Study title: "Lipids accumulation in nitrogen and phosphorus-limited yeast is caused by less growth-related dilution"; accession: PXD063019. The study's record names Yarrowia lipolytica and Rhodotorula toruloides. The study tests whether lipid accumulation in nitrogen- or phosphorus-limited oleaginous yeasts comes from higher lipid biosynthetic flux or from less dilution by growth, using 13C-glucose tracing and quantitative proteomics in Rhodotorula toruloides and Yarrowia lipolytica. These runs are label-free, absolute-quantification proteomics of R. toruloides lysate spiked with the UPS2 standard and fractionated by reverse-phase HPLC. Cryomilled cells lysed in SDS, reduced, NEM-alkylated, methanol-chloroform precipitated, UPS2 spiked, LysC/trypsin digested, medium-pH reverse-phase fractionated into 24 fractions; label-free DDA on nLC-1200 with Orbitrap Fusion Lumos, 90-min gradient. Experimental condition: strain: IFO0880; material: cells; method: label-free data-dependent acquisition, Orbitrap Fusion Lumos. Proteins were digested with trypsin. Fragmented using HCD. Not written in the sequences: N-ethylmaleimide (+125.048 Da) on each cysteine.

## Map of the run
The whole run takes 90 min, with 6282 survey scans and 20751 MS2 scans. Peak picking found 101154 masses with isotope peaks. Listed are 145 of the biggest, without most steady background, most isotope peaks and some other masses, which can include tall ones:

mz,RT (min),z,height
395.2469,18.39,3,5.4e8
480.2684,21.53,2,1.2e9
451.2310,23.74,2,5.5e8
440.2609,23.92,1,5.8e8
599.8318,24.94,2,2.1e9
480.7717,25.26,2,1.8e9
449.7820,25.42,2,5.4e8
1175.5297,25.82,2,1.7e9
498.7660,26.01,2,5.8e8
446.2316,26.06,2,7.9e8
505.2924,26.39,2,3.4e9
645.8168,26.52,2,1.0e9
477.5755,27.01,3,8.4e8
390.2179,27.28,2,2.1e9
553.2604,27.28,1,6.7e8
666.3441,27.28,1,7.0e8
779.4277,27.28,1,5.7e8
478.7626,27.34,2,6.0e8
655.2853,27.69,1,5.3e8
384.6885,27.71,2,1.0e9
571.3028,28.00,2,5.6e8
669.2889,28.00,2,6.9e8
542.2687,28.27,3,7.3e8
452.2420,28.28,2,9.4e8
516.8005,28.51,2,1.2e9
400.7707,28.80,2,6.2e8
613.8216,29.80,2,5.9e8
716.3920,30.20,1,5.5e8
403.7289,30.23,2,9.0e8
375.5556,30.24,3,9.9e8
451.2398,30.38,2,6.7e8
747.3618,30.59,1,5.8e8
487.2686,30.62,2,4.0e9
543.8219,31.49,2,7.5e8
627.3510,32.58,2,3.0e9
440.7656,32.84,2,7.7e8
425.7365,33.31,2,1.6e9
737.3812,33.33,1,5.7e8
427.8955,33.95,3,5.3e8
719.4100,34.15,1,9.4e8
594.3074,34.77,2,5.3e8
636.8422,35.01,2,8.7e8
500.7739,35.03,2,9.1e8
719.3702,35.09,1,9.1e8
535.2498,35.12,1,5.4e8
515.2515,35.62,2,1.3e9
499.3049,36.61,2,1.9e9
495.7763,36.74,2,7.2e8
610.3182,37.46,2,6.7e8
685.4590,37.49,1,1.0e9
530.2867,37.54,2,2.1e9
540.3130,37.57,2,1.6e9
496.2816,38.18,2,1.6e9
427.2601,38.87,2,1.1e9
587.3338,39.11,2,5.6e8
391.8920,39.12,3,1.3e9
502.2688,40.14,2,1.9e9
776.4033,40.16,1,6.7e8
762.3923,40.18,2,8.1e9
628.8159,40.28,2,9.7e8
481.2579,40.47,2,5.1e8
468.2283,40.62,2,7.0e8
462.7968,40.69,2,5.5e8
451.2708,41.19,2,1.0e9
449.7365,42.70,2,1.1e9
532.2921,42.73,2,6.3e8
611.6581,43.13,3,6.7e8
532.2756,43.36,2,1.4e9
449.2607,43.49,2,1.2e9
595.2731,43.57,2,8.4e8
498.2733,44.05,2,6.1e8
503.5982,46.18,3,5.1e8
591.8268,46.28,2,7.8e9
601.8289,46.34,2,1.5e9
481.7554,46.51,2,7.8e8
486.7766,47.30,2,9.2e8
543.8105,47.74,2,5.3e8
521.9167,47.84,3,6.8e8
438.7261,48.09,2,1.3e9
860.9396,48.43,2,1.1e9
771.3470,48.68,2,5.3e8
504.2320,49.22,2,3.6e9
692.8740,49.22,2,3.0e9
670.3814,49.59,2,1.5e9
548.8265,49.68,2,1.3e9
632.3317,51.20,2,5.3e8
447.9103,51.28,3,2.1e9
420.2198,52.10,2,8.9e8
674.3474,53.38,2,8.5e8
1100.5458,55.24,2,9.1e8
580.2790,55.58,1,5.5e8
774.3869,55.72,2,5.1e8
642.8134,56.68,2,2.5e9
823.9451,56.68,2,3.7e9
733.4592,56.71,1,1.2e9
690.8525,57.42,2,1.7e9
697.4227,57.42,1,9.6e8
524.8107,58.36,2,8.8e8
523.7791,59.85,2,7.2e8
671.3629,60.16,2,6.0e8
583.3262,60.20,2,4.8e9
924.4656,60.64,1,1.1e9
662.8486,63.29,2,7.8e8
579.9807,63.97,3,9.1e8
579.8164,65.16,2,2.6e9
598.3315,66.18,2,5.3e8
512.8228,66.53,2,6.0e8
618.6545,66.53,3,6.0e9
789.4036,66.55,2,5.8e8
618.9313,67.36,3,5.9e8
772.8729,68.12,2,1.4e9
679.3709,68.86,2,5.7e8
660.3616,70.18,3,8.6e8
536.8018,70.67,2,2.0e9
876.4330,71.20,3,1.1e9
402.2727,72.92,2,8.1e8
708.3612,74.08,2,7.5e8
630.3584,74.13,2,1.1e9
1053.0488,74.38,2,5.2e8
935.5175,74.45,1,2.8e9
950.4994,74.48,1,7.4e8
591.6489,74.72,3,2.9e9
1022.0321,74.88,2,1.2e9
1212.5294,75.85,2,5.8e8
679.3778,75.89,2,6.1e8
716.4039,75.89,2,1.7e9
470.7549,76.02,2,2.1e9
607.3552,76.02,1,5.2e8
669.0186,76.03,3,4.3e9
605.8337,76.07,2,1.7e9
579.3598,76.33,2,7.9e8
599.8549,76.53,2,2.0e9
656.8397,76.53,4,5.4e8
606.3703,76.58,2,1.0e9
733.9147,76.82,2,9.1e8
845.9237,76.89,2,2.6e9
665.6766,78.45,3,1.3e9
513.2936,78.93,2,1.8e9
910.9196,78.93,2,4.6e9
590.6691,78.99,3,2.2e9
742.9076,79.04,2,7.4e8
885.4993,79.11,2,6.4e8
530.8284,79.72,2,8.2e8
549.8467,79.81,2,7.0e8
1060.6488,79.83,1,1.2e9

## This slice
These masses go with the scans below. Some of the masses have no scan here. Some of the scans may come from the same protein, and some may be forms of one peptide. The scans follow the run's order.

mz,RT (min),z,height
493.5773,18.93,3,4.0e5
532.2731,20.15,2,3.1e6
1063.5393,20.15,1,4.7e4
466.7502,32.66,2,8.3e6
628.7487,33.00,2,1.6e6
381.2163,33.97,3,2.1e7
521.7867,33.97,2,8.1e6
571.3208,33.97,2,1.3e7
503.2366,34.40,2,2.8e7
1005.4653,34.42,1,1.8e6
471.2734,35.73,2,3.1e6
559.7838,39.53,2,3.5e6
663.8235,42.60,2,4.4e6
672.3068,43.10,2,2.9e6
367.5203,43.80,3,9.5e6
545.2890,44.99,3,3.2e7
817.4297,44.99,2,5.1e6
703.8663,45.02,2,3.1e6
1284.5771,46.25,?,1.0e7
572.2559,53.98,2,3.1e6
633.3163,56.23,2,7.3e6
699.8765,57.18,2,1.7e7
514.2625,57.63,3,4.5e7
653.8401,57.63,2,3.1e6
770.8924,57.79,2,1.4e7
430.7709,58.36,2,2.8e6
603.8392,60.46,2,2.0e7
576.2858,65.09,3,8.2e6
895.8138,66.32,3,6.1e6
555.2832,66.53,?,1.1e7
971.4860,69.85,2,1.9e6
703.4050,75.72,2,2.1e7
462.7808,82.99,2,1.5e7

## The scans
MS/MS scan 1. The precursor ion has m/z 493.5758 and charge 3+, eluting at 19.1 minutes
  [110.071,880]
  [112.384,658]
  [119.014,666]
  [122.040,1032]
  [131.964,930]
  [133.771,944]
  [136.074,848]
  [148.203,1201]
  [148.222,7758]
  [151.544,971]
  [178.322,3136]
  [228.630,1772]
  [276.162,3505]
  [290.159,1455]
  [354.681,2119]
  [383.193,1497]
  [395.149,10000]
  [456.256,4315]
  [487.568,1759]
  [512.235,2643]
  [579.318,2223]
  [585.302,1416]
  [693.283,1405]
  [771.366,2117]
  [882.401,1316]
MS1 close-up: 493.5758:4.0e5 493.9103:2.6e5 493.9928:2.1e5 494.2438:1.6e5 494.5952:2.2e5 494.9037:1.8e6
Plausible peptides:
1. RVWHEGEEPPSR [very likely]
Peak annotations: 456.256 [y(4)]; 512.235 [b(8)^2]; 579.318 [b(4)]; 354.681 [b(5)^2]; 771.366 [y(7)]; 228.630 [y(4)^2]; 487.568 [parent-H2O^3]; 383.193 [b(6)^2]; 290.159 [b(4)^2]; 585.302 [y(5)]; 882.401 [y(8)-H2O]; 110.071 [immonium H]

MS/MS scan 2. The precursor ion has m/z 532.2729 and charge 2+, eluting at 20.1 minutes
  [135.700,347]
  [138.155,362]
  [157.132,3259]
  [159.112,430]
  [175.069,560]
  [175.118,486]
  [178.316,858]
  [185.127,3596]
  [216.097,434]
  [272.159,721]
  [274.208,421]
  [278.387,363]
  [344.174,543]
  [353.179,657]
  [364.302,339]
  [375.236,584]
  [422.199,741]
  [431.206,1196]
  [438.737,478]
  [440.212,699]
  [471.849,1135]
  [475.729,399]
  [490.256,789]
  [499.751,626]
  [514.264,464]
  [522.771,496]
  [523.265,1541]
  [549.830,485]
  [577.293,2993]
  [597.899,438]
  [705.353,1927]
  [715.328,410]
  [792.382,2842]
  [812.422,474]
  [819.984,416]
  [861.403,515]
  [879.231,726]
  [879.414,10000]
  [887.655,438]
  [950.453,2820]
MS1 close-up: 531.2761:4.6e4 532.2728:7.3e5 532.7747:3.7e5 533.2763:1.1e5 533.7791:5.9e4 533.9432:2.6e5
Plausible peptides:
1. LASSQSDSLR [near certain]
Peak annotations: 879.414 [y(8)]; 185.127 [b(2)]; 157.132 [a(2)]; 577.293 [y(5)]; 792.382 [y(7)]; 950.453 [y(9)]; 705.353 [y(6)]; 523.265 [parent-H2O^2]; 431.206 [y(8)-H2O^2]; 490.256 [y(4)]; 272.159 [b(3)]; 440.212 [y(8)^2]; 353.179 [y(6)^2]; 375.236 [y(3)]; 175.069 [int(SS)]; 344.174 [y(6)-H2O^2]; 861.403 [y(8)-H2O]; 175.118 [y(1)]; 216.097 [int(SQ)]; 475.729 [y(9)^2]

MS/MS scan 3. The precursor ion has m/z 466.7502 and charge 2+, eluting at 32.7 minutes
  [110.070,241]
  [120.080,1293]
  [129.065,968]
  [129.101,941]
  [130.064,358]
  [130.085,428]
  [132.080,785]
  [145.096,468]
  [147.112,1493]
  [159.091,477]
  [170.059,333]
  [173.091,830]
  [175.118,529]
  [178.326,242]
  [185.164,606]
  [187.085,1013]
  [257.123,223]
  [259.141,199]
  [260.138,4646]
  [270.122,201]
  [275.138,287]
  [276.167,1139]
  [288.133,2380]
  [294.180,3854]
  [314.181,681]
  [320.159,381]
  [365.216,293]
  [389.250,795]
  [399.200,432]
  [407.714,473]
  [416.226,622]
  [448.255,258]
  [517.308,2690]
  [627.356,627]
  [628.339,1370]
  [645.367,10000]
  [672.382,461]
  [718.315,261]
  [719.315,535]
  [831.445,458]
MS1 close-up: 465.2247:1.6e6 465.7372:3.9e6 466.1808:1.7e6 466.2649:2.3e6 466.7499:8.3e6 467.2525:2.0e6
Plausible peptides:
1. TWQQITR [near certain]
Peak annotations: 645.367 [y(5)]; 260.138 [a(2)]; 517.308 [y(4)]; 288.133 [b(2)]; 628.339 [y(5)-NH3]; 276.167 [y(2)]; 389.250 [y(3)]; 314.181 [y(5)-H2O^2]; 627.356 [y(5)-H2O]; 416.226 [y(6)^2]; 175.118 [y(1)]; 159.091 [immonium W]; 407.714 [y(6)-NH3^2]; 831.445 [y(6)]; 257.123 [int(QQ)]; 270.122 [b(2)-H2O]; 259.141 [y(2)-NH3]

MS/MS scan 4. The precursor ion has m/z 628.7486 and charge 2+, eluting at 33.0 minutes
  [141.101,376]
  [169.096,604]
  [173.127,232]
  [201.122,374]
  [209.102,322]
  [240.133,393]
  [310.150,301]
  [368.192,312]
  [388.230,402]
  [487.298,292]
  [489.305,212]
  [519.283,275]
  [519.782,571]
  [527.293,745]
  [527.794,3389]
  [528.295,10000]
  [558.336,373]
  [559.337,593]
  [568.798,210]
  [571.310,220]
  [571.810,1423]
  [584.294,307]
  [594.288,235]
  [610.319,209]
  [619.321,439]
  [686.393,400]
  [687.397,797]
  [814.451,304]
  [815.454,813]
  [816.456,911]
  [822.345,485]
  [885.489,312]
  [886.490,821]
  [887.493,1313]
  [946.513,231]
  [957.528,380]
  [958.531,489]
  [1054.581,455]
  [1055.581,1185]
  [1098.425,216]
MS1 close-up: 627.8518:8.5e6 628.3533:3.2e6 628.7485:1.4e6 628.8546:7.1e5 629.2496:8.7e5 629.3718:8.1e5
Plausible peptides:
1. ASEM[Oxidation]CGNEFK [very likely]
Peak annotations: 822.345 [y(6)]; 594.288 [y(5)]; 1098.425 [y(8)]
Likely interfering peptide: ISPAAQQAVAAAR, charge 2, m/z 627.35; its peaks: 201.122 [b(2)]; 388.230 [y(4)]; 487.298 [y(5)]; 558.336 [y(6)]; 686.393 [y(7)]; 814.451 [y(8)]; 885.489 [y(9)]

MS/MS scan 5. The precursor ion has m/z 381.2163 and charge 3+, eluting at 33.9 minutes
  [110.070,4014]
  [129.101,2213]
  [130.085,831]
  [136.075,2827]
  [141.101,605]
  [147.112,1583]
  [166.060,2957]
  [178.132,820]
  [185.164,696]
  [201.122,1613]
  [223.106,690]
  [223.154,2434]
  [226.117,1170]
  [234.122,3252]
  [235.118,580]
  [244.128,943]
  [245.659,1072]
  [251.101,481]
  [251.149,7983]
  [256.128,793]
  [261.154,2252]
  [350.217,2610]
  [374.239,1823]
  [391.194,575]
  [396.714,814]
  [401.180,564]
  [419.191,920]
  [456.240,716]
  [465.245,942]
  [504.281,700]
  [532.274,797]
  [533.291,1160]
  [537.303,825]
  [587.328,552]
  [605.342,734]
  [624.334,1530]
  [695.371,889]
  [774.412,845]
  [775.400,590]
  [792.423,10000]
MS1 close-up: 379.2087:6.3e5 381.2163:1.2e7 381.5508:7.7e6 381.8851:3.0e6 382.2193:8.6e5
Plausible peptides:
1. VLHPASYLNK [near certain]
Peak annotations: 792.423 [y(7)]; 251.149 [int(LH)]; 110.070 [immonium H]; 136.075 [immonium Y]; 350.217 [b(3)]; 223.154 [int(LH-CO)]; 261.154 [y(2)]; 129.101 [y(1)-H2O]; 374.239 [y(3)]; 147.112 [y(1)]; 624.334 [y(5)]; 244.128 [y(2)-NH3]; 465.245 [y(8)^2]; 419.191 [int(PASY)]; 695.371 [y(6)]; 774.412 [y(7)-H2O]; 130.085 [y(1)-NH3]; 537.303 [y(4)]; 396.714 [y(7)^2]; 532.274 [int(PASYL)]; 256.128 [int(PAS)]; 605.342 [b(6)]; 456.240 [y(8)-H2O^2]; 185.164 [a(2)]; 223.106 [int(SY-CO)]; 775.400 [y(7)-NH3]; 235.118 [int(HP)]; 391.194 [int(YLN)]; 587.328 [b(6)-H2O]; 251.101 [int(SY)]

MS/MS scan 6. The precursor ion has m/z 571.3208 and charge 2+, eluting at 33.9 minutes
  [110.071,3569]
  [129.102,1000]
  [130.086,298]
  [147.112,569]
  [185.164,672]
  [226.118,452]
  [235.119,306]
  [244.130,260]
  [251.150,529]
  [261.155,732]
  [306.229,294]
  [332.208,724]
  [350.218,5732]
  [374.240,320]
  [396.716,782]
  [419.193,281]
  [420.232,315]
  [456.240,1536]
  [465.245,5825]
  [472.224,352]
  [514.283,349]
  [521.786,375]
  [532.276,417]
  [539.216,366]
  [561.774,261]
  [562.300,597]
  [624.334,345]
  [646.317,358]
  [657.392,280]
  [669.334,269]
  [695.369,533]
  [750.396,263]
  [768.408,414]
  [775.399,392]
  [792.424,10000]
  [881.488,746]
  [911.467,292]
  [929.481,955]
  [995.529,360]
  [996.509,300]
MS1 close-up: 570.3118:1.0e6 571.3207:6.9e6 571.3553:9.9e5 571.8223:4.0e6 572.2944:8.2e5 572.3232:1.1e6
The same neutral mass as scan 5, at another charge and at about the same time. Recurring here: that scan's y(1), y(2), y(3), y(5), y(6), y(7), y(7)^2 and y(8)^2.
Plausible peptides:
1. VLHPASYLNK [near certain]
Peak annotations: 792.424 [y(7)]; 465.245 [y(8)^2]; 350.218 [b(3)]; 110.071 [immonium H]; 456.240 [y(8)-H2O^2]; 129.102 [y(1)-H2O]; 929.481 [y(8)]; 396.716 [y(7)^2]; 881.488 [b(8)]; 261.155 [y(2)]; 332.208 [b(3)-H2O]; 185.164 [a(2)]; 147.112 [y(1)]; 695.369 [y(6)]; 251.150 [int(LH)]; 532.276 [int(PASYL)]; 768.408 [b(7)]; 775.399 [y(7)-NH3]; 521.786 [y(9)^2]; 995.529 [b(9)]; 646.317 [int(PASYLN)]; 624.334 [y(5)]; 374.240 [y(3)]; 235.119 [int(HP)]; 130.086 [y(1)-NH3]; 911.467 [y(8)-H2O]; 419.193 [int(PASY)]; 750.396 [b(7)-H2O]; 244.130 [y(2)-NH3]

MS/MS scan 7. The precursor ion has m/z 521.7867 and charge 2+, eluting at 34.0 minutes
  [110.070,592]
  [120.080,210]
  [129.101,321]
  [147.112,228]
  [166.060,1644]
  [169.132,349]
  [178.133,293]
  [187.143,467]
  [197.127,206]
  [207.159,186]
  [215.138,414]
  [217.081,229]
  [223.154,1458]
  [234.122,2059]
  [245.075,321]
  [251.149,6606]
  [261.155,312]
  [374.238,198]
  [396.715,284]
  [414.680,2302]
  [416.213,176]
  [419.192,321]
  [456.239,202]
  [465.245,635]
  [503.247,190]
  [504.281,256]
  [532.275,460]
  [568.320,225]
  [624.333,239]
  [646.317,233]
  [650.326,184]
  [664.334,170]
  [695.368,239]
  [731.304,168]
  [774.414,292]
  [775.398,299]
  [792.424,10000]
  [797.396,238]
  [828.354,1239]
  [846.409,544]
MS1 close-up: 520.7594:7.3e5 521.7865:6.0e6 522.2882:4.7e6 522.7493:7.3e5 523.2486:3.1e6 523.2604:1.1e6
Compared with scan 6, this peptide measures about 99.07 Da lighter. The two peak together, so the shorter may have broken off the longer in the ion source. The peaks in common include that scan's y(1), y(2), y(3), y(5), y(6), y(7), y(7)^2 and y(8)^2. Moved by the same mass: scan 6's b(3) to 251.149 (b(2) here).
Plausible peptides:
1. LHPASYLNK [near certain]
Peak annotations: 792.424 [y(7)]; 251.149 [b(2)]; 223.154 [a(2)]; 465.245 [y(8)^2]; 110.070 [immonium H]; 532.275 [int(PASYL)]; 129.101 [y(1)-H2O]; 419.192 [int(PASY)]; 261.155 [y(2)]; 775.398 [y(7)-NH3]; 774.414 [y(7)-H2O]; 396.715 [y(7)^2]; 624.333 [y(5)]; 695.368 [y(6)]; 646.317 [int(PASYLN)]; 147.112 [y(1)]; 456.239 [y(8)-H2O^2]; 374.238 [y(3)]

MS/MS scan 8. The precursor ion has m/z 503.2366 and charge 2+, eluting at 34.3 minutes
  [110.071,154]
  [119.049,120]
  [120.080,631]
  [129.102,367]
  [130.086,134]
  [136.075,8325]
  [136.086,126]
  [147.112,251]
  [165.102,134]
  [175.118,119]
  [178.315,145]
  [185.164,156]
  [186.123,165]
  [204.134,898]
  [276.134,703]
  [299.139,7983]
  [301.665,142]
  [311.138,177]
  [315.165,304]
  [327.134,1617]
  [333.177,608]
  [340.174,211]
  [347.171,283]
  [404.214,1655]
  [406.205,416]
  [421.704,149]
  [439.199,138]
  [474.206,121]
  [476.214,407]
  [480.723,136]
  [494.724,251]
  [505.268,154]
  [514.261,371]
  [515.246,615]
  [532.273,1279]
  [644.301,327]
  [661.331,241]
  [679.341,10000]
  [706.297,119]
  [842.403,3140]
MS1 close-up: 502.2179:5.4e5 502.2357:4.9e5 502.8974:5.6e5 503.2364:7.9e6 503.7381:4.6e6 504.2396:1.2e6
Plausible peptides:
1. YYFQAEGK [near certain]
Peak annotations: 679.341 [y(6)]; 136.075 [immonium Y]; 299.139 [a(2)]; 842.403 [y(7)]; 404.214 [y(4)]; 327.134 [b(2)]; 532.273 [y(5)]; 204.134 [y(2)]; 276.134 [int(FQ)]; 120.080 [immonium F]; 515.246 [y(5)-NH3]; 333.177 [y(3)]; 476.214 [int(FQAE)]; 514.261 [y(5)-H2O]; 129.102 [y(1)-H2O]; 315.165 [y(3)-H2O]; 347.171 [int(FQA)]; 147.112 [y(1)]; 494.724 [parent-NH3^2]; 661.331 [y(6)-H2O]; 340.174 [y(6)^2]; 311.138 [int(YF)]; 186.123 [y(2)-H2O]; 421.704 [y(7)^2]; 439.199 [int(YFQ)]; 130.086 [y(1)-NH3]; 474.206 [b(3)]

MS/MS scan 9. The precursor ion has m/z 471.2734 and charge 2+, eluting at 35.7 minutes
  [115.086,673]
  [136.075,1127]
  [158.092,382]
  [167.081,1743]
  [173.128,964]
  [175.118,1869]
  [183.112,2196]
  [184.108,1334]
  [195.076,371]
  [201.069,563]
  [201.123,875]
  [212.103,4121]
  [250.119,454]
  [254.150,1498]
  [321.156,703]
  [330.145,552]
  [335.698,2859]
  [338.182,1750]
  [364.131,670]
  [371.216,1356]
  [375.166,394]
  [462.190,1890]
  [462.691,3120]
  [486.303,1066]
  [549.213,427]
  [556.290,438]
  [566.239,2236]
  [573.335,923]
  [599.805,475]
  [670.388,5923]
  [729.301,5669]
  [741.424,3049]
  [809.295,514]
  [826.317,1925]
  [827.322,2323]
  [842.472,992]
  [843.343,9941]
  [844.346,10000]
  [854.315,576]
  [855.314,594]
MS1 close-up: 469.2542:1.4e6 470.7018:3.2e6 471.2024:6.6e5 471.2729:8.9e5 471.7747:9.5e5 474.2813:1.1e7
Plausible peptides:
1. VTAPSPLTR [near certain]
Peak annotations: 670.388 [y(6)]; 741.424 [y(7)]; 335.698 [y(6)^2]; 183.112 [b(2)-H2O]; 175.118 [y(1)]; 254.150 [b(3)-H2O]; 371.216 [y(7)^2]; 486.303 [y(4)]; 842.472 [y(8)]; 173.128 [a(2)]; 573.335 [y(5)]; 201.123 [b(2)]; 158.092 [y(1)-NH3]

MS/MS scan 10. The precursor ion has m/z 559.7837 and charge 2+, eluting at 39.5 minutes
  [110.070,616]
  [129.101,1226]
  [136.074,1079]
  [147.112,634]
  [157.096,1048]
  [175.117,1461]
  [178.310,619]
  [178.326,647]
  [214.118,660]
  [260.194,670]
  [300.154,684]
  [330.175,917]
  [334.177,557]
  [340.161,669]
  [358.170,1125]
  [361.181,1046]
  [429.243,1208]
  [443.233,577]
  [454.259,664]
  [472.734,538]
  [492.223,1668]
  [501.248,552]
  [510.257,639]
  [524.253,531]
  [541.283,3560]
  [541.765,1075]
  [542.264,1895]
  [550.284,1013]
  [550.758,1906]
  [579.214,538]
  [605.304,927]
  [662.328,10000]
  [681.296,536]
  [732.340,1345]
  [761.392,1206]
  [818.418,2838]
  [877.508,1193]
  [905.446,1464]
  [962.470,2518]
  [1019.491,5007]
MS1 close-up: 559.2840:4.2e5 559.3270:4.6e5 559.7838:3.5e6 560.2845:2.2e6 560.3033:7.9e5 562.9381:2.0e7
Plausible peptides:
1. VGGSGVGLMGER [near certain]
Peak annotations: 662.328 [y(6)]; 1019.491 [y(11)]; 818.418 [y(8)]; 962.470 [y(10)]; 492.223 [y(4)]; 905.446 [y(9)]; 175.117 [y(1)]; 129.101 [a(2)]; 761.392 [y(7)]; 358.170 [b(5)]; 157.096 [b(2)]; 361.181 [y(3)]; 605.304 [y(5)]; 330.175 [a(5)]; 340.161 [b(5)-H2O]; 214.118 [b(3)]; 501.248 [y(11)-H2O^2]; 472.734 [y(10)-H2O^2]

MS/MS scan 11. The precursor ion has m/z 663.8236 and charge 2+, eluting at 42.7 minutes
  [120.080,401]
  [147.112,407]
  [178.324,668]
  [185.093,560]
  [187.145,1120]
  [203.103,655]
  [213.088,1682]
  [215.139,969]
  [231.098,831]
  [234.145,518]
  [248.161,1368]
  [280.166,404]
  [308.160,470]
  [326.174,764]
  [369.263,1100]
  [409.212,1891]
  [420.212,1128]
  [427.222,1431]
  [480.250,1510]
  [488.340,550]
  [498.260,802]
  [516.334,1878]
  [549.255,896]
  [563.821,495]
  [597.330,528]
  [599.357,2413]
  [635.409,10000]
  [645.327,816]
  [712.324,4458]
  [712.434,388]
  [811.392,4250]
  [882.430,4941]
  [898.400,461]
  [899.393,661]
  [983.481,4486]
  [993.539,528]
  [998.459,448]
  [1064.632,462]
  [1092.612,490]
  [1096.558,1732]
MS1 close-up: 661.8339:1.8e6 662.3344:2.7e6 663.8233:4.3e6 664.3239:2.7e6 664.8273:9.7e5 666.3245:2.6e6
Plausible peptides:
1. ETLTAVYEGDTK [near certain]
Peak annotations: 882.430 [y(8)]; 983.481 [y(9)]; 712.324 [y(6)]; 811.392 [y(7)]; 1096.558 [y(10)]; 213.088 [b(2)-H2O]; 427.222 [b(4)-H2O]; 248.161 [y(2)]; 420.212 [y(4)]; 187.145 [int(TL-CO)]; 215.139 [int(TL)]; 549.255 [y(5)]; 231.098 [b(2)]; 498.260 [b(5)-H2O]; 326.174 [b(3)-H2O]; 203.103 [a(2)]; 597.330 [b(6)-H2O]; 147.112 [y(1)]

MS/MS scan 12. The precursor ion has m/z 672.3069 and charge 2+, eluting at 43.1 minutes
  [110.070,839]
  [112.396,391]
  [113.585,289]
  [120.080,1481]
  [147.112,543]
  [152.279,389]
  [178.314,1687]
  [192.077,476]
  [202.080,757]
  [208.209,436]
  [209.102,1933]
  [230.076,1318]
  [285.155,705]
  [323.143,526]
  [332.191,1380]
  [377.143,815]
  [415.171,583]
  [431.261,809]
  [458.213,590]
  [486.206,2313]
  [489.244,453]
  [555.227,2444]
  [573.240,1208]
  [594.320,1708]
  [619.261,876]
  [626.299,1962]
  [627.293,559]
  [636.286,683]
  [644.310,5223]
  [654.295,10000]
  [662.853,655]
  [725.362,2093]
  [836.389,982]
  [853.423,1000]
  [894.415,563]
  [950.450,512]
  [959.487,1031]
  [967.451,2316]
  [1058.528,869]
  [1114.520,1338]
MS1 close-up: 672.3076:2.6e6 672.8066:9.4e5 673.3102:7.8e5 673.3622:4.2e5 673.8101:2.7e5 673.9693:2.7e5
Plausible peptides:
1. NDFNQMYVNAK [near certain]
Peak annotations: 967.451 [y(8)]; 725.362 [y(6)]; 594.320 [y(5)]; 120.080 [immonium F]; 332.191 [y(3)]; 1114.520 [y(9)]; 230.076 [b(2)]; 853.423 [y(7)]; 836.389 [y(7)-NH3]; 377.143 [b(3)]; 431.261 [y(4)]; 202.080 [a(2)]; 285.155 [int(VNA)]; 147.112 [y(1)]

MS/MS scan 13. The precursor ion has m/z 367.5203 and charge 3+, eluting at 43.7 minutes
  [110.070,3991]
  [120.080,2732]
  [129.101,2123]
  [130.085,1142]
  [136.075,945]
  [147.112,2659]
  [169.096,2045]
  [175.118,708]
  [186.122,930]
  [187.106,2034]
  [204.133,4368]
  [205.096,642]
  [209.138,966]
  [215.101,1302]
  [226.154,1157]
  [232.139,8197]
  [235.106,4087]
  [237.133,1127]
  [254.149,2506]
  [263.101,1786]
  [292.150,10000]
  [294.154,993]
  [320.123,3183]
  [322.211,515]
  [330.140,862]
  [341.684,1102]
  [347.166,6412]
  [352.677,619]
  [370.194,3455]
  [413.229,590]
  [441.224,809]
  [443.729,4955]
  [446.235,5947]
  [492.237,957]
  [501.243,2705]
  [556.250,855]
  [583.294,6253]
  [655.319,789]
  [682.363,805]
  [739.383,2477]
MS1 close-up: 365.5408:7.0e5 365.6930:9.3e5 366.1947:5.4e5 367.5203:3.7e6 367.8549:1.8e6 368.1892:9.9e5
Plausible peptides: no reliable match

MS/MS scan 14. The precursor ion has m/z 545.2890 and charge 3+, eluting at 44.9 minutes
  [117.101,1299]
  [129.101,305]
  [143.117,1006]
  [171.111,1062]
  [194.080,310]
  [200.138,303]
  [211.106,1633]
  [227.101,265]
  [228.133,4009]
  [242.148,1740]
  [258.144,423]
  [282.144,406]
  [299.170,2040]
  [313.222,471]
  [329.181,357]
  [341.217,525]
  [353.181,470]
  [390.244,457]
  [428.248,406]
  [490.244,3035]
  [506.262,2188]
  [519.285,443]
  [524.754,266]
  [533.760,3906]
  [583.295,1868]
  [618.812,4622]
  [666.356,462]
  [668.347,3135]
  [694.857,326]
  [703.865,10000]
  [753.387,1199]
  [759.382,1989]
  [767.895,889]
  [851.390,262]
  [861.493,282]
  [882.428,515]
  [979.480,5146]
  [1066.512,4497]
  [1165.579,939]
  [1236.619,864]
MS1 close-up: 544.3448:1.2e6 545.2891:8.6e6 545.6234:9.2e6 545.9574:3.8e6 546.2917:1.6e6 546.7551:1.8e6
Plausible peptides:
1. VQAVAVSPESFESRK [near certain]
Peak annotations: 703.865 [y(13)^2]; 979.480 [y(8)]; 618.812 [y(11)^2]; 1066.512 [y(9)]; 228.133 [b(2)]; 533.760 [y(9)^2]; 668.347 [y(12)^2]; 490.244 [y(8)^2]; 299.170 [b(3)]; 759.382 [y(14)-NH3^2]; 583.295 [y(10)^2]; 242.148 [int(AVA)]; 211.106 [b(2)-NH3]; 753.387 [y(6)]; 171.111 [int(AV)]; 143.117 [int(AV-CO)]; 1165.579 [y(10)]; 767.895 [y(14)^2]; 1236.619 [y(11)]; 341.217 [int(AVAV)]; 882.428 [y(7)]; 666.356 [y(5)]; 390.244 [y(3)]; 519.285 [y(4)]; 258.144 [int(AVS)]; 282.144 [b(3)-NH3]; 694.857 [y(13)-H2O^2]; 129.101 [y(1)-H2O]; 200.138 [a(2)]; 524.754 [y(9)-H2O^2]; 227.101 [int(PE)]

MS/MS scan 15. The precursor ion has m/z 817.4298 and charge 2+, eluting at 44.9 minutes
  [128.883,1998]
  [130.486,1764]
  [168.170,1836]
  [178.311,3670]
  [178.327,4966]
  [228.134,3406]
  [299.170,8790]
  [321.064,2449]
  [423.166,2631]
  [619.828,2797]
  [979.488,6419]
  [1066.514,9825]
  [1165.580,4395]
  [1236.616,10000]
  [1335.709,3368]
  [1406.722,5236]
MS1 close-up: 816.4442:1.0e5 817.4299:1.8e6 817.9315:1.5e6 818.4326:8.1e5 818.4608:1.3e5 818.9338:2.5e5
Same neutral mass as scan 14, at another charge and at about the same time. Shared peaks include that scan's b(2), b(3), y(8), y(9), y(10) and y(11).
Plausible peptides:
1. VQAVAVSPESFESRK [very likely]
Peak annotations: 1236.616 [y(11)]; 1066.514 [y(9)]; 299.170 [b(3)]; 979.488 [y(8)]; 1406.722 [y(13)]; 1165.580 [y(10)]; 228.134 [b(2)]

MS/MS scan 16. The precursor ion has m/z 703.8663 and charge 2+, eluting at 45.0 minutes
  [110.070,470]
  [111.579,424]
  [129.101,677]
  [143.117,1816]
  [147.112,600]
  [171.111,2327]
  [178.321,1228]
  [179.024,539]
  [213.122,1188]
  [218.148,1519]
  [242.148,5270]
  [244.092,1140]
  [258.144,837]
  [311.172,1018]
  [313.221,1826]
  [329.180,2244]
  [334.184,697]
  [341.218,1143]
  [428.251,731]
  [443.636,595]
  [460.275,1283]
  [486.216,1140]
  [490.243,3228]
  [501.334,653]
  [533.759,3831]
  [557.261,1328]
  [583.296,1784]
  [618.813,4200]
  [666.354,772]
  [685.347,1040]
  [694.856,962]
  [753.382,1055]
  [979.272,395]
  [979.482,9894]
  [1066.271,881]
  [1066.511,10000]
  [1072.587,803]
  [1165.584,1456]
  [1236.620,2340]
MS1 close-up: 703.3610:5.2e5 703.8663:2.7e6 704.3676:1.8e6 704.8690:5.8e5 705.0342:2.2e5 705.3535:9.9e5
Against scan 15, this peptide measures about 227.13 Da lighter. Recurring here: scan 15's y(8), y(9), y(10) and y(11).
Plausible peptides:
1. AVAVSPESFESRK [near certain]
Peak annotations: 1066.511 [y(9)]; 979.482 [y(8)]; 242.148 [b(3)]; 618.813 [y(11)^2]; 533.759 [y(9)^2]; 490.243 [y(8)^2]; 1236.620 [y(11)]; 171.111 [b(2)]; 313.221 [a(4)]; 143.117 [a(2)]; 583.296 [y(10)^2]; 1165.584 [y(10)]; 341.218 [b(4)]; 753.382 [y(6)]; 694.856 [parent-H2O^2]; 258.144 [int(AVS)]; 666.354 [y(5)]; 428.251 [b(5)]; 129.101 [y(1)-H2O]; 147.112 [y(1)]

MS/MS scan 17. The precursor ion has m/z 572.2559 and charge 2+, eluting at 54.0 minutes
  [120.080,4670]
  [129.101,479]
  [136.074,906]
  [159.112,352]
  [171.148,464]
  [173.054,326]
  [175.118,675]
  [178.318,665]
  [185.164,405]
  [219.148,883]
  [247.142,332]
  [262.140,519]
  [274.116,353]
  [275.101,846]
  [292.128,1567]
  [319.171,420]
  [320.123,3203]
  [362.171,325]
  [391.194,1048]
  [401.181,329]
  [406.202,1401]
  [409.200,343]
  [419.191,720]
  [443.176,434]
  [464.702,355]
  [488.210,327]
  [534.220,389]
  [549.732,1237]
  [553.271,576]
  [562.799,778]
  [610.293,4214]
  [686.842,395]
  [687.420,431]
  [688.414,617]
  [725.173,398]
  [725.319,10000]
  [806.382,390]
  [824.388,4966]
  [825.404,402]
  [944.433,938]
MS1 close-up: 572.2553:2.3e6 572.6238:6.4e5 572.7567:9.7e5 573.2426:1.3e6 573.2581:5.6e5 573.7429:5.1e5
Plausible peptides:
1. N[Deamidated]GFVDGFSSGR [near certain]
Peak annotations: 725.319 [y(7)]; 824.388 [y(8)]; 120.080 [immonium F]; 610.293 [y(6)]; 320.123 [b(3)]; 292.128 [a(3)]; 406.202 [y(4)]; 391.194 [a(4)]; 219.148 [int(FV-CO)]; 419.191 [b(4)]; 175.118 [y(1)]; 553.271 [y(5)]; 319.171 [y(3)]; 806.382 [y(8)-H2O]; 534.220 [b(5)]; 247.142 [int(FV)]; 401.181 [b(4)-H2O]; 173.054 [b(2)]; 362.171 [int(FVD)]

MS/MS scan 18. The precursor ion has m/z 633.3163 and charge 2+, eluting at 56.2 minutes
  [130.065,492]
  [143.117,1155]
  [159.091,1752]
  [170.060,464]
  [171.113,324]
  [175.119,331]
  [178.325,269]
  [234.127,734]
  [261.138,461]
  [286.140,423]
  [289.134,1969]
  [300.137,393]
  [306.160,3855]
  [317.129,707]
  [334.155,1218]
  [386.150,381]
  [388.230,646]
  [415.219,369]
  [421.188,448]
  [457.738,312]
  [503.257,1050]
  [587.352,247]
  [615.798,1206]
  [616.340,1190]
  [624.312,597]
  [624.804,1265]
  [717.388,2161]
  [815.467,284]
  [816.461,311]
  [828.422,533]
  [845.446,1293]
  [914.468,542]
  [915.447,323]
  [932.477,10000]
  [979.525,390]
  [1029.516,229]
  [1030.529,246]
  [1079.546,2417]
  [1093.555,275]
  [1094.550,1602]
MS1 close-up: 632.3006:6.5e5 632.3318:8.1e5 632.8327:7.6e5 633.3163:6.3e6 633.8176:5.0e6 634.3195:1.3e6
Plausible peptides:
1. WFSQTLDNVR [near certain]
Peak annotations: 932.477 [y(8)]; 306.160 [a(2)]; 1079.546 [y(9)]; 717.388 [y(6)]; 159.091 [immonium W]; 845.446 [y(7)]; 624.804 [parent-NH3^2]; 334.155 [b(2)]; 616.340 [y(5)]; 503.257 [y(4)]; 388.230 [y(3)]; 624.312 [parent-H2O^2]; 914.468 [y(8)-H2O]; 828.422 [y(7)-NH3]; 421.188 [b(3)]; 175.119 [y(1)]; 915.447 [y(8)-NH3]; 457.738 [y(8)-H2O^2]

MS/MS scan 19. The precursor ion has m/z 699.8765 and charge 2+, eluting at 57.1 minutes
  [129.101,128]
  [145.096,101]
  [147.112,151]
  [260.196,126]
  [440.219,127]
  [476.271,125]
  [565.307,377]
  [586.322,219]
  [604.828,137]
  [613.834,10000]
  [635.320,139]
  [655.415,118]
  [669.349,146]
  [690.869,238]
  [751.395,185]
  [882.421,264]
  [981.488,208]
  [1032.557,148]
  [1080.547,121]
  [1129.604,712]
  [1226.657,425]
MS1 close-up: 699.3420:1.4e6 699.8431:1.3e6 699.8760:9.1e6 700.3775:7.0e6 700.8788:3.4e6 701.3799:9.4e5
Plausible peptides:
1. ATPPSLQLDESLK [near certain]
Peak annotations: 613.834 [y(11)^2]; 1129.604 [y(10)]; 1226.657 [y(11)]; 565.307 [y(10)^2]; 690.869 [parent-H2O^2]; 147.112 [y(1)]; 1032.557 [y(9)]; 604.828 [y(11)-H2O^2]; 129.101 [y(1)-H2O]; 260.196 [y(2)]; 476.271 [y(4)]; 145.096 [a(2)]

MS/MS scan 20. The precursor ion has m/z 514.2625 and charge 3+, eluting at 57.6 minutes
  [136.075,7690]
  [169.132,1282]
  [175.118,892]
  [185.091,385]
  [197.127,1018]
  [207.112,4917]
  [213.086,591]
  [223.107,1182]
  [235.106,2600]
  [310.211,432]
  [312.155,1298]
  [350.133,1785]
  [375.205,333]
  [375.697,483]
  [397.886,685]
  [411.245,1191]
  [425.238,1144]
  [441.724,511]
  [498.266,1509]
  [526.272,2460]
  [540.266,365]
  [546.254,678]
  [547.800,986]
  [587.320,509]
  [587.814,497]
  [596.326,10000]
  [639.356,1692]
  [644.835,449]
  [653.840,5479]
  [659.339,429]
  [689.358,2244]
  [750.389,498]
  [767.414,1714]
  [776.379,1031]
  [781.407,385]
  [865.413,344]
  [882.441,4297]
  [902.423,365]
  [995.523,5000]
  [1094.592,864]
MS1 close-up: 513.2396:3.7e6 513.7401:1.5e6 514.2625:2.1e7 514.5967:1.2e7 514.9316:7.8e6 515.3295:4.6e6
Plausible peptides:
1. YADPVLDQLDVHR [near certain]
Peak annotations: 596.326 [y(10)^2]; 136.075 [immonium Y]; 653.840 [y(11)^2]; 995.523 [y(8)]; 207.112 [a(2)]; 882.441 [y(7)]; 235.106 [b(2)]; 526.272 [y(4)]; 689.358 [y(12)^2]; 350.133 [b(3)]; 767.414 [y(6)]; 639.356 [y(5)]; 498.266 [y(8)^2]; 312.155 [int(DPV)]; 169.132 [int(PV-CO)]; 411.245 [y(3)]; 425.238 [int(DPVL)]; 197.127 [int(PV)]; 547.800 [y(9)^2]; 175.118 [y(1)]; 1094.592 [y(9)]; 397.886 [y(10)^3]; 546.254 [b(5)]; 213.086 [int(DP)]; 441.724 [y(7)^2]; 587.320 [y(10)-H2O^2]; 750.389 [y(6)-NH3]; 587.814 [y(10)-NH3^2]; 375.697 [y(6)-NH3^2]; 644.835 [y(11)-H2O^2]; 310.211 [int(PVL)]; 659.339 [b(6)]; 185.091 [int(DP-CO)]; 902.423 [b(8)]; 865.413 [y(7)-NH3]; 375.205 [y(6)-H2O^2]

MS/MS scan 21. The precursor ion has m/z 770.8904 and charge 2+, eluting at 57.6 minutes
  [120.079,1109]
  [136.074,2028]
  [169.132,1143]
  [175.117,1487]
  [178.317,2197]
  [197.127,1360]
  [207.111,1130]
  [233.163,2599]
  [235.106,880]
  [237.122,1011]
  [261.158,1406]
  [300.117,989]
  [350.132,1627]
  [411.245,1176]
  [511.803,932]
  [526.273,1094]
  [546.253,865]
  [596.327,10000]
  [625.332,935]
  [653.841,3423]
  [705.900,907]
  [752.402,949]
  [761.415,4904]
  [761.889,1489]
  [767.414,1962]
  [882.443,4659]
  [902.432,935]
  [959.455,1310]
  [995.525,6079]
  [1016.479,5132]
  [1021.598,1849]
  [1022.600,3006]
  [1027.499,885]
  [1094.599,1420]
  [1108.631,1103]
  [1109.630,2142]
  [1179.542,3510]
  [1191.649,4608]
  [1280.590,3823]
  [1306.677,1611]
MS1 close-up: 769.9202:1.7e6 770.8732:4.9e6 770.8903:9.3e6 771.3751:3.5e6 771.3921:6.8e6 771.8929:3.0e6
The same neutral mass as scan 20, in a different charge state and at about the same time. Recurring here: that scan's y(3), y(4), y(6), y(7), y(8), y(9), y(10)^2 and y(11)^2.
Plausible peptides:
1. YADPVLDQLDVHR [near certain]
Peak annotations: 596.327 [y(10)^2]; 995.525 [y(8)]; 882.443 [y(7)]; 1191.649 [y(10)]; 653.841 [y(11)^2]; 136.074 [immonium Y]; 767.414 [y(6)]; 350.132 [b(3)]; 1306.677 [y(11)]; 761.889 [parent-H2O^2]; 175.117 [y(1)]; 1094.599 [y(9)]; 197.127 [int(PV)]; 411.245 [y(3)]; 169.132 [int(PV-CO)]; 207.111 [a(2)]; 526.273 [y(4)]; 902.432 [b(8)]; 235.106 [b(2)]; 546.253 [b(5)]

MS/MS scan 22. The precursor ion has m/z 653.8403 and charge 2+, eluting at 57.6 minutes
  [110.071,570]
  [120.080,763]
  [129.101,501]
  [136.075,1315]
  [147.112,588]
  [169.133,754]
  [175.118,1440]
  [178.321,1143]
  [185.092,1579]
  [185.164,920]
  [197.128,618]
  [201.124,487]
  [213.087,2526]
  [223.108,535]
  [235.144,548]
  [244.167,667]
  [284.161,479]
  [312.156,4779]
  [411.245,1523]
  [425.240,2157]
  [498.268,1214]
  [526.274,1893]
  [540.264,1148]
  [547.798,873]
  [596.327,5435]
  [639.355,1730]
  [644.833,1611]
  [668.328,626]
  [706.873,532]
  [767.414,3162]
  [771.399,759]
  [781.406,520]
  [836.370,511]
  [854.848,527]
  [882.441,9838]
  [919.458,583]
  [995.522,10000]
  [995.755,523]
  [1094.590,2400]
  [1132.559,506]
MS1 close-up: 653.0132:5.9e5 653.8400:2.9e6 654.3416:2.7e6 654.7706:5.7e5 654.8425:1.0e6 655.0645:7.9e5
Compared with scan 20, this peptide measures about 234.10 Da lighter. The two peak together, so the shorter may have broken off the longer in the ion source. Recurring here: that scan's y(4), y(5), y(6), y(7), y(8)^2, y(9), y(9)^2 and y(10)^2. Moved by the same mass: scan 20's b(5) to 312.156 (b(3) here), b(6) to 425.240 (b(4) here), b(8) to 668.328 (b(6) here).
Plausible peptides:
1. DPVLDQLDVHR [near certain]
Peak annotations: 882.441 [y(7)]; 596.327 [y(10)^2]; 312.156 [b(3)]; 767.414 [y(6)]; 213.087 [b(2)]; 1094.590 [y(9)]; 425.240 [b(4)]; 526.274 [y(4)]; 639.355 [y(5)]; 644.833 [parent-H2O^2]; 185.092 [a(2)]; 411.245 [y(3)]; 175.118 [y(1)]; 498.268 [y(8)^2]; 540.264 [b(5)]; 547.798 [y(9)^2]; 169.133 [int(PV-CO)]; 668.328 [b(6)]; 197.128 [int(PV)]; 110.071 [immonium H]; 781.406 [b(7)]; 1132.559 [b(10)]; 284.161 [a(3)]

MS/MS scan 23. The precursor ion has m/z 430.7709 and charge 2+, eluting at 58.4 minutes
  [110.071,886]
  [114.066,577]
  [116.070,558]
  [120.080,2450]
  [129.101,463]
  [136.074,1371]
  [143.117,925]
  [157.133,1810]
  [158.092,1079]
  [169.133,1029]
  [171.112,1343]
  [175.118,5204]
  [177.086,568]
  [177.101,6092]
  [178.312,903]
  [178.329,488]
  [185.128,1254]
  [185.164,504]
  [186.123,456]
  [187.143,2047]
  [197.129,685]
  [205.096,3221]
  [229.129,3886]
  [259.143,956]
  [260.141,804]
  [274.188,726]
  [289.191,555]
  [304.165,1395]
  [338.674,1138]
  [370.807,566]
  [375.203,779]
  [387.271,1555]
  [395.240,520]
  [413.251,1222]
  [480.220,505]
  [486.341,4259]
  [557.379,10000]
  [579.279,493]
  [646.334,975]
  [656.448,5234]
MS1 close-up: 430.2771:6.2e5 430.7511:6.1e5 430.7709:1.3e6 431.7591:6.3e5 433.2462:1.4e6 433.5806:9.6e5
Plausible peptides:
1. GFVAVIVR [near certain]
Peak annotations: 557.379 [y(5)]; 177.101 [a(2)]; 656.448 [y(6)]; 175.118 [y(1)]; 486.341 [y(4)]; 205.096 [b(2)]; 120.080 [immonium F]; 387.271 [y(3)]; 304.165 [b(3)]; 171.112 [int(VA)]; 158.092 [y(1)-NH3]; 143.117 [int(VA-CO)]; 375.203 [b(4)]; 274.188 [y(2)]

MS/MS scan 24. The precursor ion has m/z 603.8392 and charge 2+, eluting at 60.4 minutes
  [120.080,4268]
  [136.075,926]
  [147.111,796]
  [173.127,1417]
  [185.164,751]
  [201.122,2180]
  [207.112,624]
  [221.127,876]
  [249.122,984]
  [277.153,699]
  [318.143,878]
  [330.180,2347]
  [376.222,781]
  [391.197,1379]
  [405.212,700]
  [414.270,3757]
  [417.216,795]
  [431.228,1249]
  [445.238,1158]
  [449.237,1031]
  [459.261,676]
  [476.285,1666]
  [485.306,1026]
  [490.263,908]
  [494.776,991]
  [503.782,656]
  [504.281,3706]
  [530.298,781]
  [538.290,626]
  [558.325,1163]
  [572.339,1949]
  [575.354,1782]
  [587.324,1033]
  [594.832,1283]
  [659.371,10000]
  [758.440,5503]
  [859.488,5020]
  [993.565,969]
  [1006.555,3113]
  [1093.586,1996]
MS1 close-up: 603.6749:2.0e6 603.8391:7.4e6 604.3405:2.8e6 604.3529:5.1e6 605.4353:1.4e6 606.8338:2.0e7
Plausible peptides:
1. LSFTVSSAPGLK [near certain]
Peak annotations: 659.371 [y(7)]; 758.440 [y(8)]; 859.488 [y(9)]; 120.080 [immonium F]; 414.270 [y(4)]; 1006.555 [y(10)]; 330.180 [b(3)-H2O]; 201.122 [b(2)]; 1093.586 [y(11)]; 572.339 [y(6)]; 173.127 [a(2)]; 594.832 [parent-H2O^2]; 431.228 [b(4)-H2O]; 449.237 [b(4)]; 485.306 [y(5)]; 494.776 [y(10)-H2O^2]; 249.122 [int(FT)]; 221.127 [int(FT-CO)]; 147.111 [y(1)]; 530.298 [b(5)-H2O]; 503.782 [y(10)^2]; 538.290 [y(11)-H2O^2]

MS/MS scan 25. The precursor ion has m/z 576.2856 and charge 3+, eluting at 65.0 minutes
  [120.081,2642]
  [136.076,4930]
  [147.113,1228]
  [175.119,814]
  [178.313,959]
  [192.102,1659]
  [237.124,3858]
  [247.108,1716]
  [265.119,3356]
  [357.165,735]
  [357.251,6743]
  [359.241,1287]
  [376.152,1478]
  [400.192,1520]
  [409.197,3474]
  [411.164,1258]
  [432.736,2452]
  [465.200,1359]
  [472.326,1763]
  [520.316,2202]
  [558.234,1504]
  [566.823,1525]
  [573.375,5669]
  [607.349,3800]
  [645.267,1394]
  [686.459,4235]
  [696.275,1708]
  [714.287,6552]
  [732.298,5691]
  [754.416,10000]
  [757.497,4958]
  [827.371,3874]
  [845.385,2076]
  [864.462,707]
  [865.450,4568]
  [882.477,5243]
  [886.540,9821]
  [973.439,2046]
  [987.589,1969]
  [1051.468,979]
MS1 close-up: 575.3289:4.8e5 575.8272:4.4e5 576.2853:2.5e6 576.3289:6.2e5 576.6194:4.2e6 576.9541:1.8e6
Plausible peptides:
1. SDAHFSSIQFSYPLK [near certain]
Peak annotations: 754.416 [y(6)]; 357.251 [y(3)]; 714.287 [b(7)-H2O]; 732.298 [b(7)]; 882.477 [y(7)]; 136.076 [immonium Y]; 865.450 [y(7)-NH3]; 827.371 [b(8)-H2O]; 607.349 [y(5)]; 120.081 [immonium F]; 432.736 [y(7)-H2O^2]; 520.316 [y(4)]; 845.385 [b(8)]; 973.439 [b(9)]; 558.234 [b(5)]; 645.267 [b(6)]; 411.164 [b(4)]; 147.113 [y(1)]; 864.462 [y(7)-H2O]
Likely interfering peptide: YTEALTLALR, charge 2, m/z 575.83; its peaks: 175.119 [y(1)]; 265.119 [b(2)]; 359.241 [y(3)]; 465.200 [b(4)]; 472.326 [y(4)]; 573.375 [y(5)]; 686.459 [y(6)]; 757.497 [y(7)]; 886.540 [y(8)]; 987.589 [y(9)]

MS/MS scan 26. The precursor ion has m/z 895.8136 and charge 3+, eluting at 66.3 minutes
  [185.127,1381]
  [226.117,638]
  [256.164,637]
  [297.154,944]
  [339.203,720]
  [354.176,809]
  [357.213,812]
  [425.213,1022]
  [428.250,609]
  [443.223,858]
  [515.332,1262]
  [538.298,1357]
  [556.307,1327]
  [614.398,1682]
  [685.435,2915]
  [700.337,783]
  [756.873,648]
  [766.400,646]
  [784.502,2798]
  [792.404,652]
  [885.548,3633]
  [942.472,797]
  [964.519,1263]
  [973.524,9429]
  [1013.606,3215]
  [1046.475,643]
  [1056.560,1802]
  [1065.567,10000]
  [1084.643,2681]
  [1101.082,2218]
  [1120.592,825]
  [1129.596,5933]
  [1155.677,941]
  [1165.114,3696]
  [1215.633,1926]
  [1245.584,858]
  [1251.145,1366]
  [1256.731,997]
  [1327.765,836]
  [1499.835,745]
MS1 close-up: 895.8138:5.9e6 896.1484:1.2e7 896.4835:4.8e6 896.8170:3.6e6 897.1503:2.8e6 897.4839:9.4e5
Plausible peptides:
1. IAATAGAPSPPHDTAATAAQTVAVQVLR [near certain]
Peak annotations: 1065.567 [y(21)^2]; 973.524 [y(19)^2]; 1129.596 [y(23)^2]; 1165.114 [y(24)^2]; 885.548 [y(8)]; 1013.606 [y(9)]; 685.435 [y(6)]; 784.502 [y(7)]; 1084.643 [y(10)]; 1101.082 [y(22)^2]; 1215.633 [y(25)^2]; 1056.560 [y(21)-H2O^2]; 614.398 [y(5)]; 185.127 [b(2)]; 1251.145 [y(26)^2]; 538.298 [b(7)-H2O]; 556.307 [b(7)]; 964.519 [y(19)-H2O^2]; 515.332 [y(4)]; 1256.731 [y(12)]; 297.154 [int(AGAP)]; 1155.677 [y(11)]; 1327.765 [y(13)]; 1120.592 [y(23)-H2O^2]; 357.213 [b(4)]; 942.472 [b(21)-H2O^2]; 1499.835 [y(15)]; 339.203 [b(4)-H2O]; 756.873 [b(17)-H2O^2]; 226.117 [int(GAP)]; 256.164 [b(3)]; 428.250 [b(5)]

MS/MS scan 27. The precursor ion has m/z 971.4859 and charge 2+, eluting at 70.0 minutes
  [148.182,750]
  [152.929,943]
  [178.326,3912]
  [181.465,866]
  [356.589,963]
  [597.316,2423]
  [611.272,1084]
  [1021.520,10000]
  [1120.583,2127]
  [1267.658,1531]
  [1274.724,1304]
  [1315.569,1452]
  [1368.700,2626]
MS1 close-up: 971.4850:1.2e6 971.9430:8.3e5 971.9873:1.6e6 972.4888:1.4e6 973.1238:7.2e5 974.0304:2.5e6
Plausible peptides:
1. SMGANLTFVPQGAAPPPMR [very likely]
Peak annotations: 1021.520 [y(10)]; 1368.700 [y(13)]; 597.316 [y(5)]; 1120.583 [y(11)]; 1267.658 [y(12)]

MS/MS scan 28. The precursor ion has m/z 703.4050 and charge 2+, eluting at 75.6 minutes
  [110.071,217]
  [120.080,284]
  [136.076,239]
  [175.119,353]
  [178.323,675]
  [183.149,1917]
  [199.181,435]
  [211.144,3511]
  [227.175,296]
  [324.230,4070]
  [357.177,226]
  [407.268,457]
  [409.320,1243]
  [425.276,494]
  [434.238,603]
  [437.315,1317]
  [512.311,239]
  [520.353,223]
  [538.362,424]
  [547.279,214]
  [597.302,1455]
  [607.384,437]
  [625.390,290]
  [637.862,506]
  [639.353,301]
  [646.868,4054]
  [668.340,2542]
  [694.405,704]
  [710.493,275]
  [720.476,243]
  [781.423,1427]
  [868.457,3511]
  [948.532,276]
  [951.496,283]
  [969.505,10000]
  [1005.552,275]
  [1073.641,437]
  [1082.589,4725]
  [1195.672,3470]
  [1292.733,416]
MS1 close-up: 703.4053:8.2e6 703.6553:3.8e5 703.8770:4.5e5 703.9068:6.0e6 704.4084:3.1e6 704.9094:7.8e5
Plausible peptides:
1. LPLITSLAYSTAR [near certain]
Peak annotations: 969.505 [y(9)]; 1082.589 [y(10)]; 324.230 [b(3)]; 646.868 [y(12)^2]; 211.144 [b(2)]; 868.457 [y(8)]; 1195.672 [y(11)]; 668.340 [y(6)]; 183.149 [a(2)]; 597.302 [y(5)]; 781.423 [y(7)]; 437.315 [b(4)]; 409.320 [a(4)]; 694.405 [parent-H2O^2]; 434.238 [y(4)]; 637.862 [y(12)-H2O^2]; 425.276 [int(PLIT)]; 607.384 [b(6)-H2O]; 199.181 [int(LI-CO)]; 538.362 [b(5)]; 1292.733 [y(12)]; 175.119 [y(1)]; 227.175 [int(LI)]; 625.390 [b(6)]; 951.496 [y(9)-H2O]; 720.476 [b(7)-H2O]; 136.076 [immonium Y]; 512.311 [int(PLITS)]; 520.353 [b(5)-H2O]

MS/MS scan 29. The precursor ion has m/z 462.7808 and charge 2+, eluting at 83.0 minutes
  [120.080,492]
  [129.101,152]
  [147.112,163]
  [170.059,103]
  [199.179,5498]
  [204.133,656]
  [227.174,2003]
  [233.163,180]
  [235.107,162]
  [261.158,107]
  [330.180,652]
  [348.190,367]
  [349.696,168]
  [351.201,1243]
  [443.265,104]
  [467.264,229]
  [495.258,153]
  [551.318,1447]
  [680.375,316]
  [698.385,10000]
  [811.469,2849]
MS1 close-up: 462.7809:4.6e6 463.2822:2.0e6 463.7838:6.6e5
Plausible peptides:
1. ILFSLFGK [near certain]
Peak annotations: 698.385 [y(6)]; 199.179 [a(2)]; 811.469 [y(7)]; 227.174 [b(2)]; 551.318 [y(5)]; 351.201 [y(3)]; 204.133 [y(2)]; 330.180 [int(LFS-H2O)]; 120.080 [immonium F]; 348.190 [int(LFS)]; 680.375 [y(6)-H2O]; 233.163 [int(LF-CO)]; 349.696 [y(6)^2]; 147.112 [y(1)]; 235.107 [int(FS)]; 495.258 [int(FSLF)]; 129.101 [y(1)-H2O]; 261.158 [int(LF)]; 443.265 [b(4)-H2O]

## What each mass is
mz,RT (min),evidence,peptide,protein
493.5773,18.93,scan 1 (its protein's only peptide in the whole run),RVWHEGEEPPSR,Calcipressin-domain containing protein (A0A2S9ZZT6) (rests on one peptide)
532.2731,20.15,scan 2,LASSQSDSLR,BY PROTMAP: gi|342320358|gb|EGU12299.1| Proteophosphoglycan ppg4 [Rhodotorula glutinis ATCC 204091] (A0A0K3CS43)
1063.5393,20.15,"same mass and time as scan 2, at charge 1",LASSQSDSLR,BY PROTMAP: gi|342320358|gb|EGU12299.1| Proteophosphoglycan ppg4 [Rhodotorula glutinis ATCC 204091] (A0A0K3CS43)
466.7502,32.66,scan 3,TWQQITR,STE/STE11 protein kinase (A0A0K3C431)
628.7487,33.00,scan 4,ASEM[Oxidation]CGNEFK,Putative GAMM1 protein (A0A0K3CN47)
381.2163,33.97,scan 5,VLHPASYLNK,Putative WD-repeat protein (A0A0K3CKL5)
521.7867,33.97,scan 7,LHPASYLNK,Putative WD-repeat protein (A0A0K3CKL5)
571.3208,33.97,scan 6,VLHPASYLNK,Putative WD-repeat protein (A0A0K3CKL5)
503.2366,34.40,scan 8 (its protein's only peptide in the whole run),YYFQAEGK,"(2E,6E)-farnesyl diphosphate synthase (A0A0K3C4P3) (rests on one peptide)"
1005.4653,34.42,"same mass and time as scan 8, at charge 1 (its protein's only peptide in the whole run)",YYFQAEGK,"(2E,6E)-farnesyl diphosphate synthase (A0A0K3C4P3) (rests on one peptide)"
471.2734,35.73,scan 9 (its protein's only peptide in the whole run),VTAPSPLTR,GPI ethanolamine phosphate transferase 2 (A0A0K3CEC3) (rests on one peptide)
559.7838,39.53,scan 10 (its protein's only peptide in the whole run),VGGSGVGLMGER,Uncharacterized protein (A0A0K3CCG7) (rests on one peptide)
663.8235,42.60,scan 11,ETLTAVYEGDTK,peptidylprolyl isomerase (A0A2T0A5A3)
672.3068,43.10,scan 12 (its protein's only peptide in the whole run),NDFNQMYVNAK,Methionine aminopeptidase (A0A2T0A531) (rests on one peptide)
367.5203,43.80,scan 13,unknown,-
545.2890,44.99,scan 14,VQAVAVSPESFESRK,Putative GAMM1 protein (A0A0K3CN47)
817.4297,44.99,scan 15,VQAVAVSPESFESRK,Putative GAMM1 protein (A0A0K3CN47)
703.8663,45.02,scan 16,AVAVSPESFESRK,Putative GAMM1 protein (A0A0K3CN47)
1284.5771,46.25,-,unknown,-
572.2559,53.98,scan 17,N[Deamidated]GFVDGFSSGR,STE/STE11 protein kinase (A0A0K3C431)
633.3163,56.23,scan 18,WFSQTLDNVR,STE/STE11 protein kinase (A0A0K3C431)
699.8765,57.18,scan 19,ATPPSLQLDESLK,BY PROTMAP: gi|342320358|gb|EGU12299.1| Proteophosphoglycan ppg4 [Rhodotorula glutinis ATCC 204091] (A0A0K3CS43)
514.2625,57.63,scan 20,YADPVLDQLDVHR,BY PROTMAP: gi|472581270|gb|EMS19014.1| protein phosphatase [Rhodosporidium toruloides NP11] gi|647399928|emb|CDR44912.1| RHTO0S10e03092g1_1 [Rhodosporidium toruloides] (A0A0K3CG44)
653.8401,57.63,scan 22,DPVLDQLDVHR,BY PROTMAP: gi|472581270|gb|EMS19014.1| protein phosphatase [Rhodosporidium toruloides NP11] gi|647399928|emb|CDR44912.1| RHTO0S10e03092g1_1 [Rhodosporidium toruloides] (A0A0K3CG44)
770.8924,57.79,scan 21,YADPVLDQLDVHR,BY PROTMAP: gi|472581270|gb|EMS19014.1| protein phosphatase [Rhodosporidium toruloides NP11] gi|647399928|emb|CDR44912.1| RHTO0S10e03092g1_1 [Rhodosporidium toruloides] (A0A0K3CG44)
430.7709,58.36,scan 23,GFVAVIVR,STE/STE11 protein kinase (A0A0K3C431)
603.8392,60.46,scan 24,LSFTVSSAPGLK,peptidylprolyl isomerase (A0A2T0A5A3)
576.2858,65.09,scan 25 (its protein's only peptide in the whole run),SDAHFSSIQFSYPLK,RHTO0S04e02344g1_1 (A0A061AUU1) (rests on one peptide)
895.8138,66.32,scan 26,IAATAGAPSPPHDTAATAAQTVAVQVLR,SEC7 domain-containing protein (A0A2T0A663)
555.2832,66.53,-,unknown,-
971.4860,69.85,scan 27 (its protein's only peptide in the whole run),SMGANLTFVPQGAAPPPMR,U1 small nuclear ribonucleoprotein C (A0A0K3CN00) (rests on one peptide)
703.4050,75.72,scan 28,LPLITSLAYSTAR,Putative WD-repeat protein (A0A0K3CKL5)
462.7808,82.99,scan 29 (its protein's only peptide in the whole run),ILFSLFGK,RNA helicase (A0A511K6Y0) (rests on one peptide)

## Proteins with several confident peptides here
- Scans 2 and 19: 2 peptides of BY PROTMAP: gi|342320358|gb|EGU12299.1| Proteophosphoglycan ppg4 [Rhodotorula glutinis ATCC 204091] (FGENESH: predicted gene_18.69, A0A0K3CS43). These scans cover residues 766-775 and 1045-1057 of its 1328 residues.
- Scans 3, 17, 18 and 23: 4 peptides of STE/STE11 protein kinase (FGENESH: predicted gene_1.175, A0A0K3C431). These scans cover residues 200-210, 322-328, 387-394 and 609-618 of its 1427 residues.
- Scans 4, 14, 15 and 16: 3 peptides of Putative GAMM1 protein (FGENESH: predicted gene_11.247, A0A0K3CN47). These scans cover residues 185-194 and 272-286 of its 337 residues.
- Scans 5, 6, 7 and 28: 3 peptides of Putative WD-repeat protein (FGENESH: predicted gene_6.534, A0A0K3CKL5). These scans cover residues 254-263 and 495-507 of its 1012 residues.
- Scans 11 and 24: 2 peptides of peptidylprolyl isomerase (AAT19DRAFT_15952, A0A2T0A5A3). These scans cover residues 54-65 and 84-95 of its 249 residues.
- Scans 20, 21 and 22: 2 peptides of BY PROTMAP: gi|472581270|gb|EMS19014.1| protein phosphatase [Rhodosporidium toruloides NP11] gi|647399928|emb|CDR44912.1| RHTO0S10e03092g1_1 [Rhodosporidium toruloides] (FGENESH: predicted gene_6.273, A0A0K3CG44). These scans cover residues 518-530 of its 637 residues.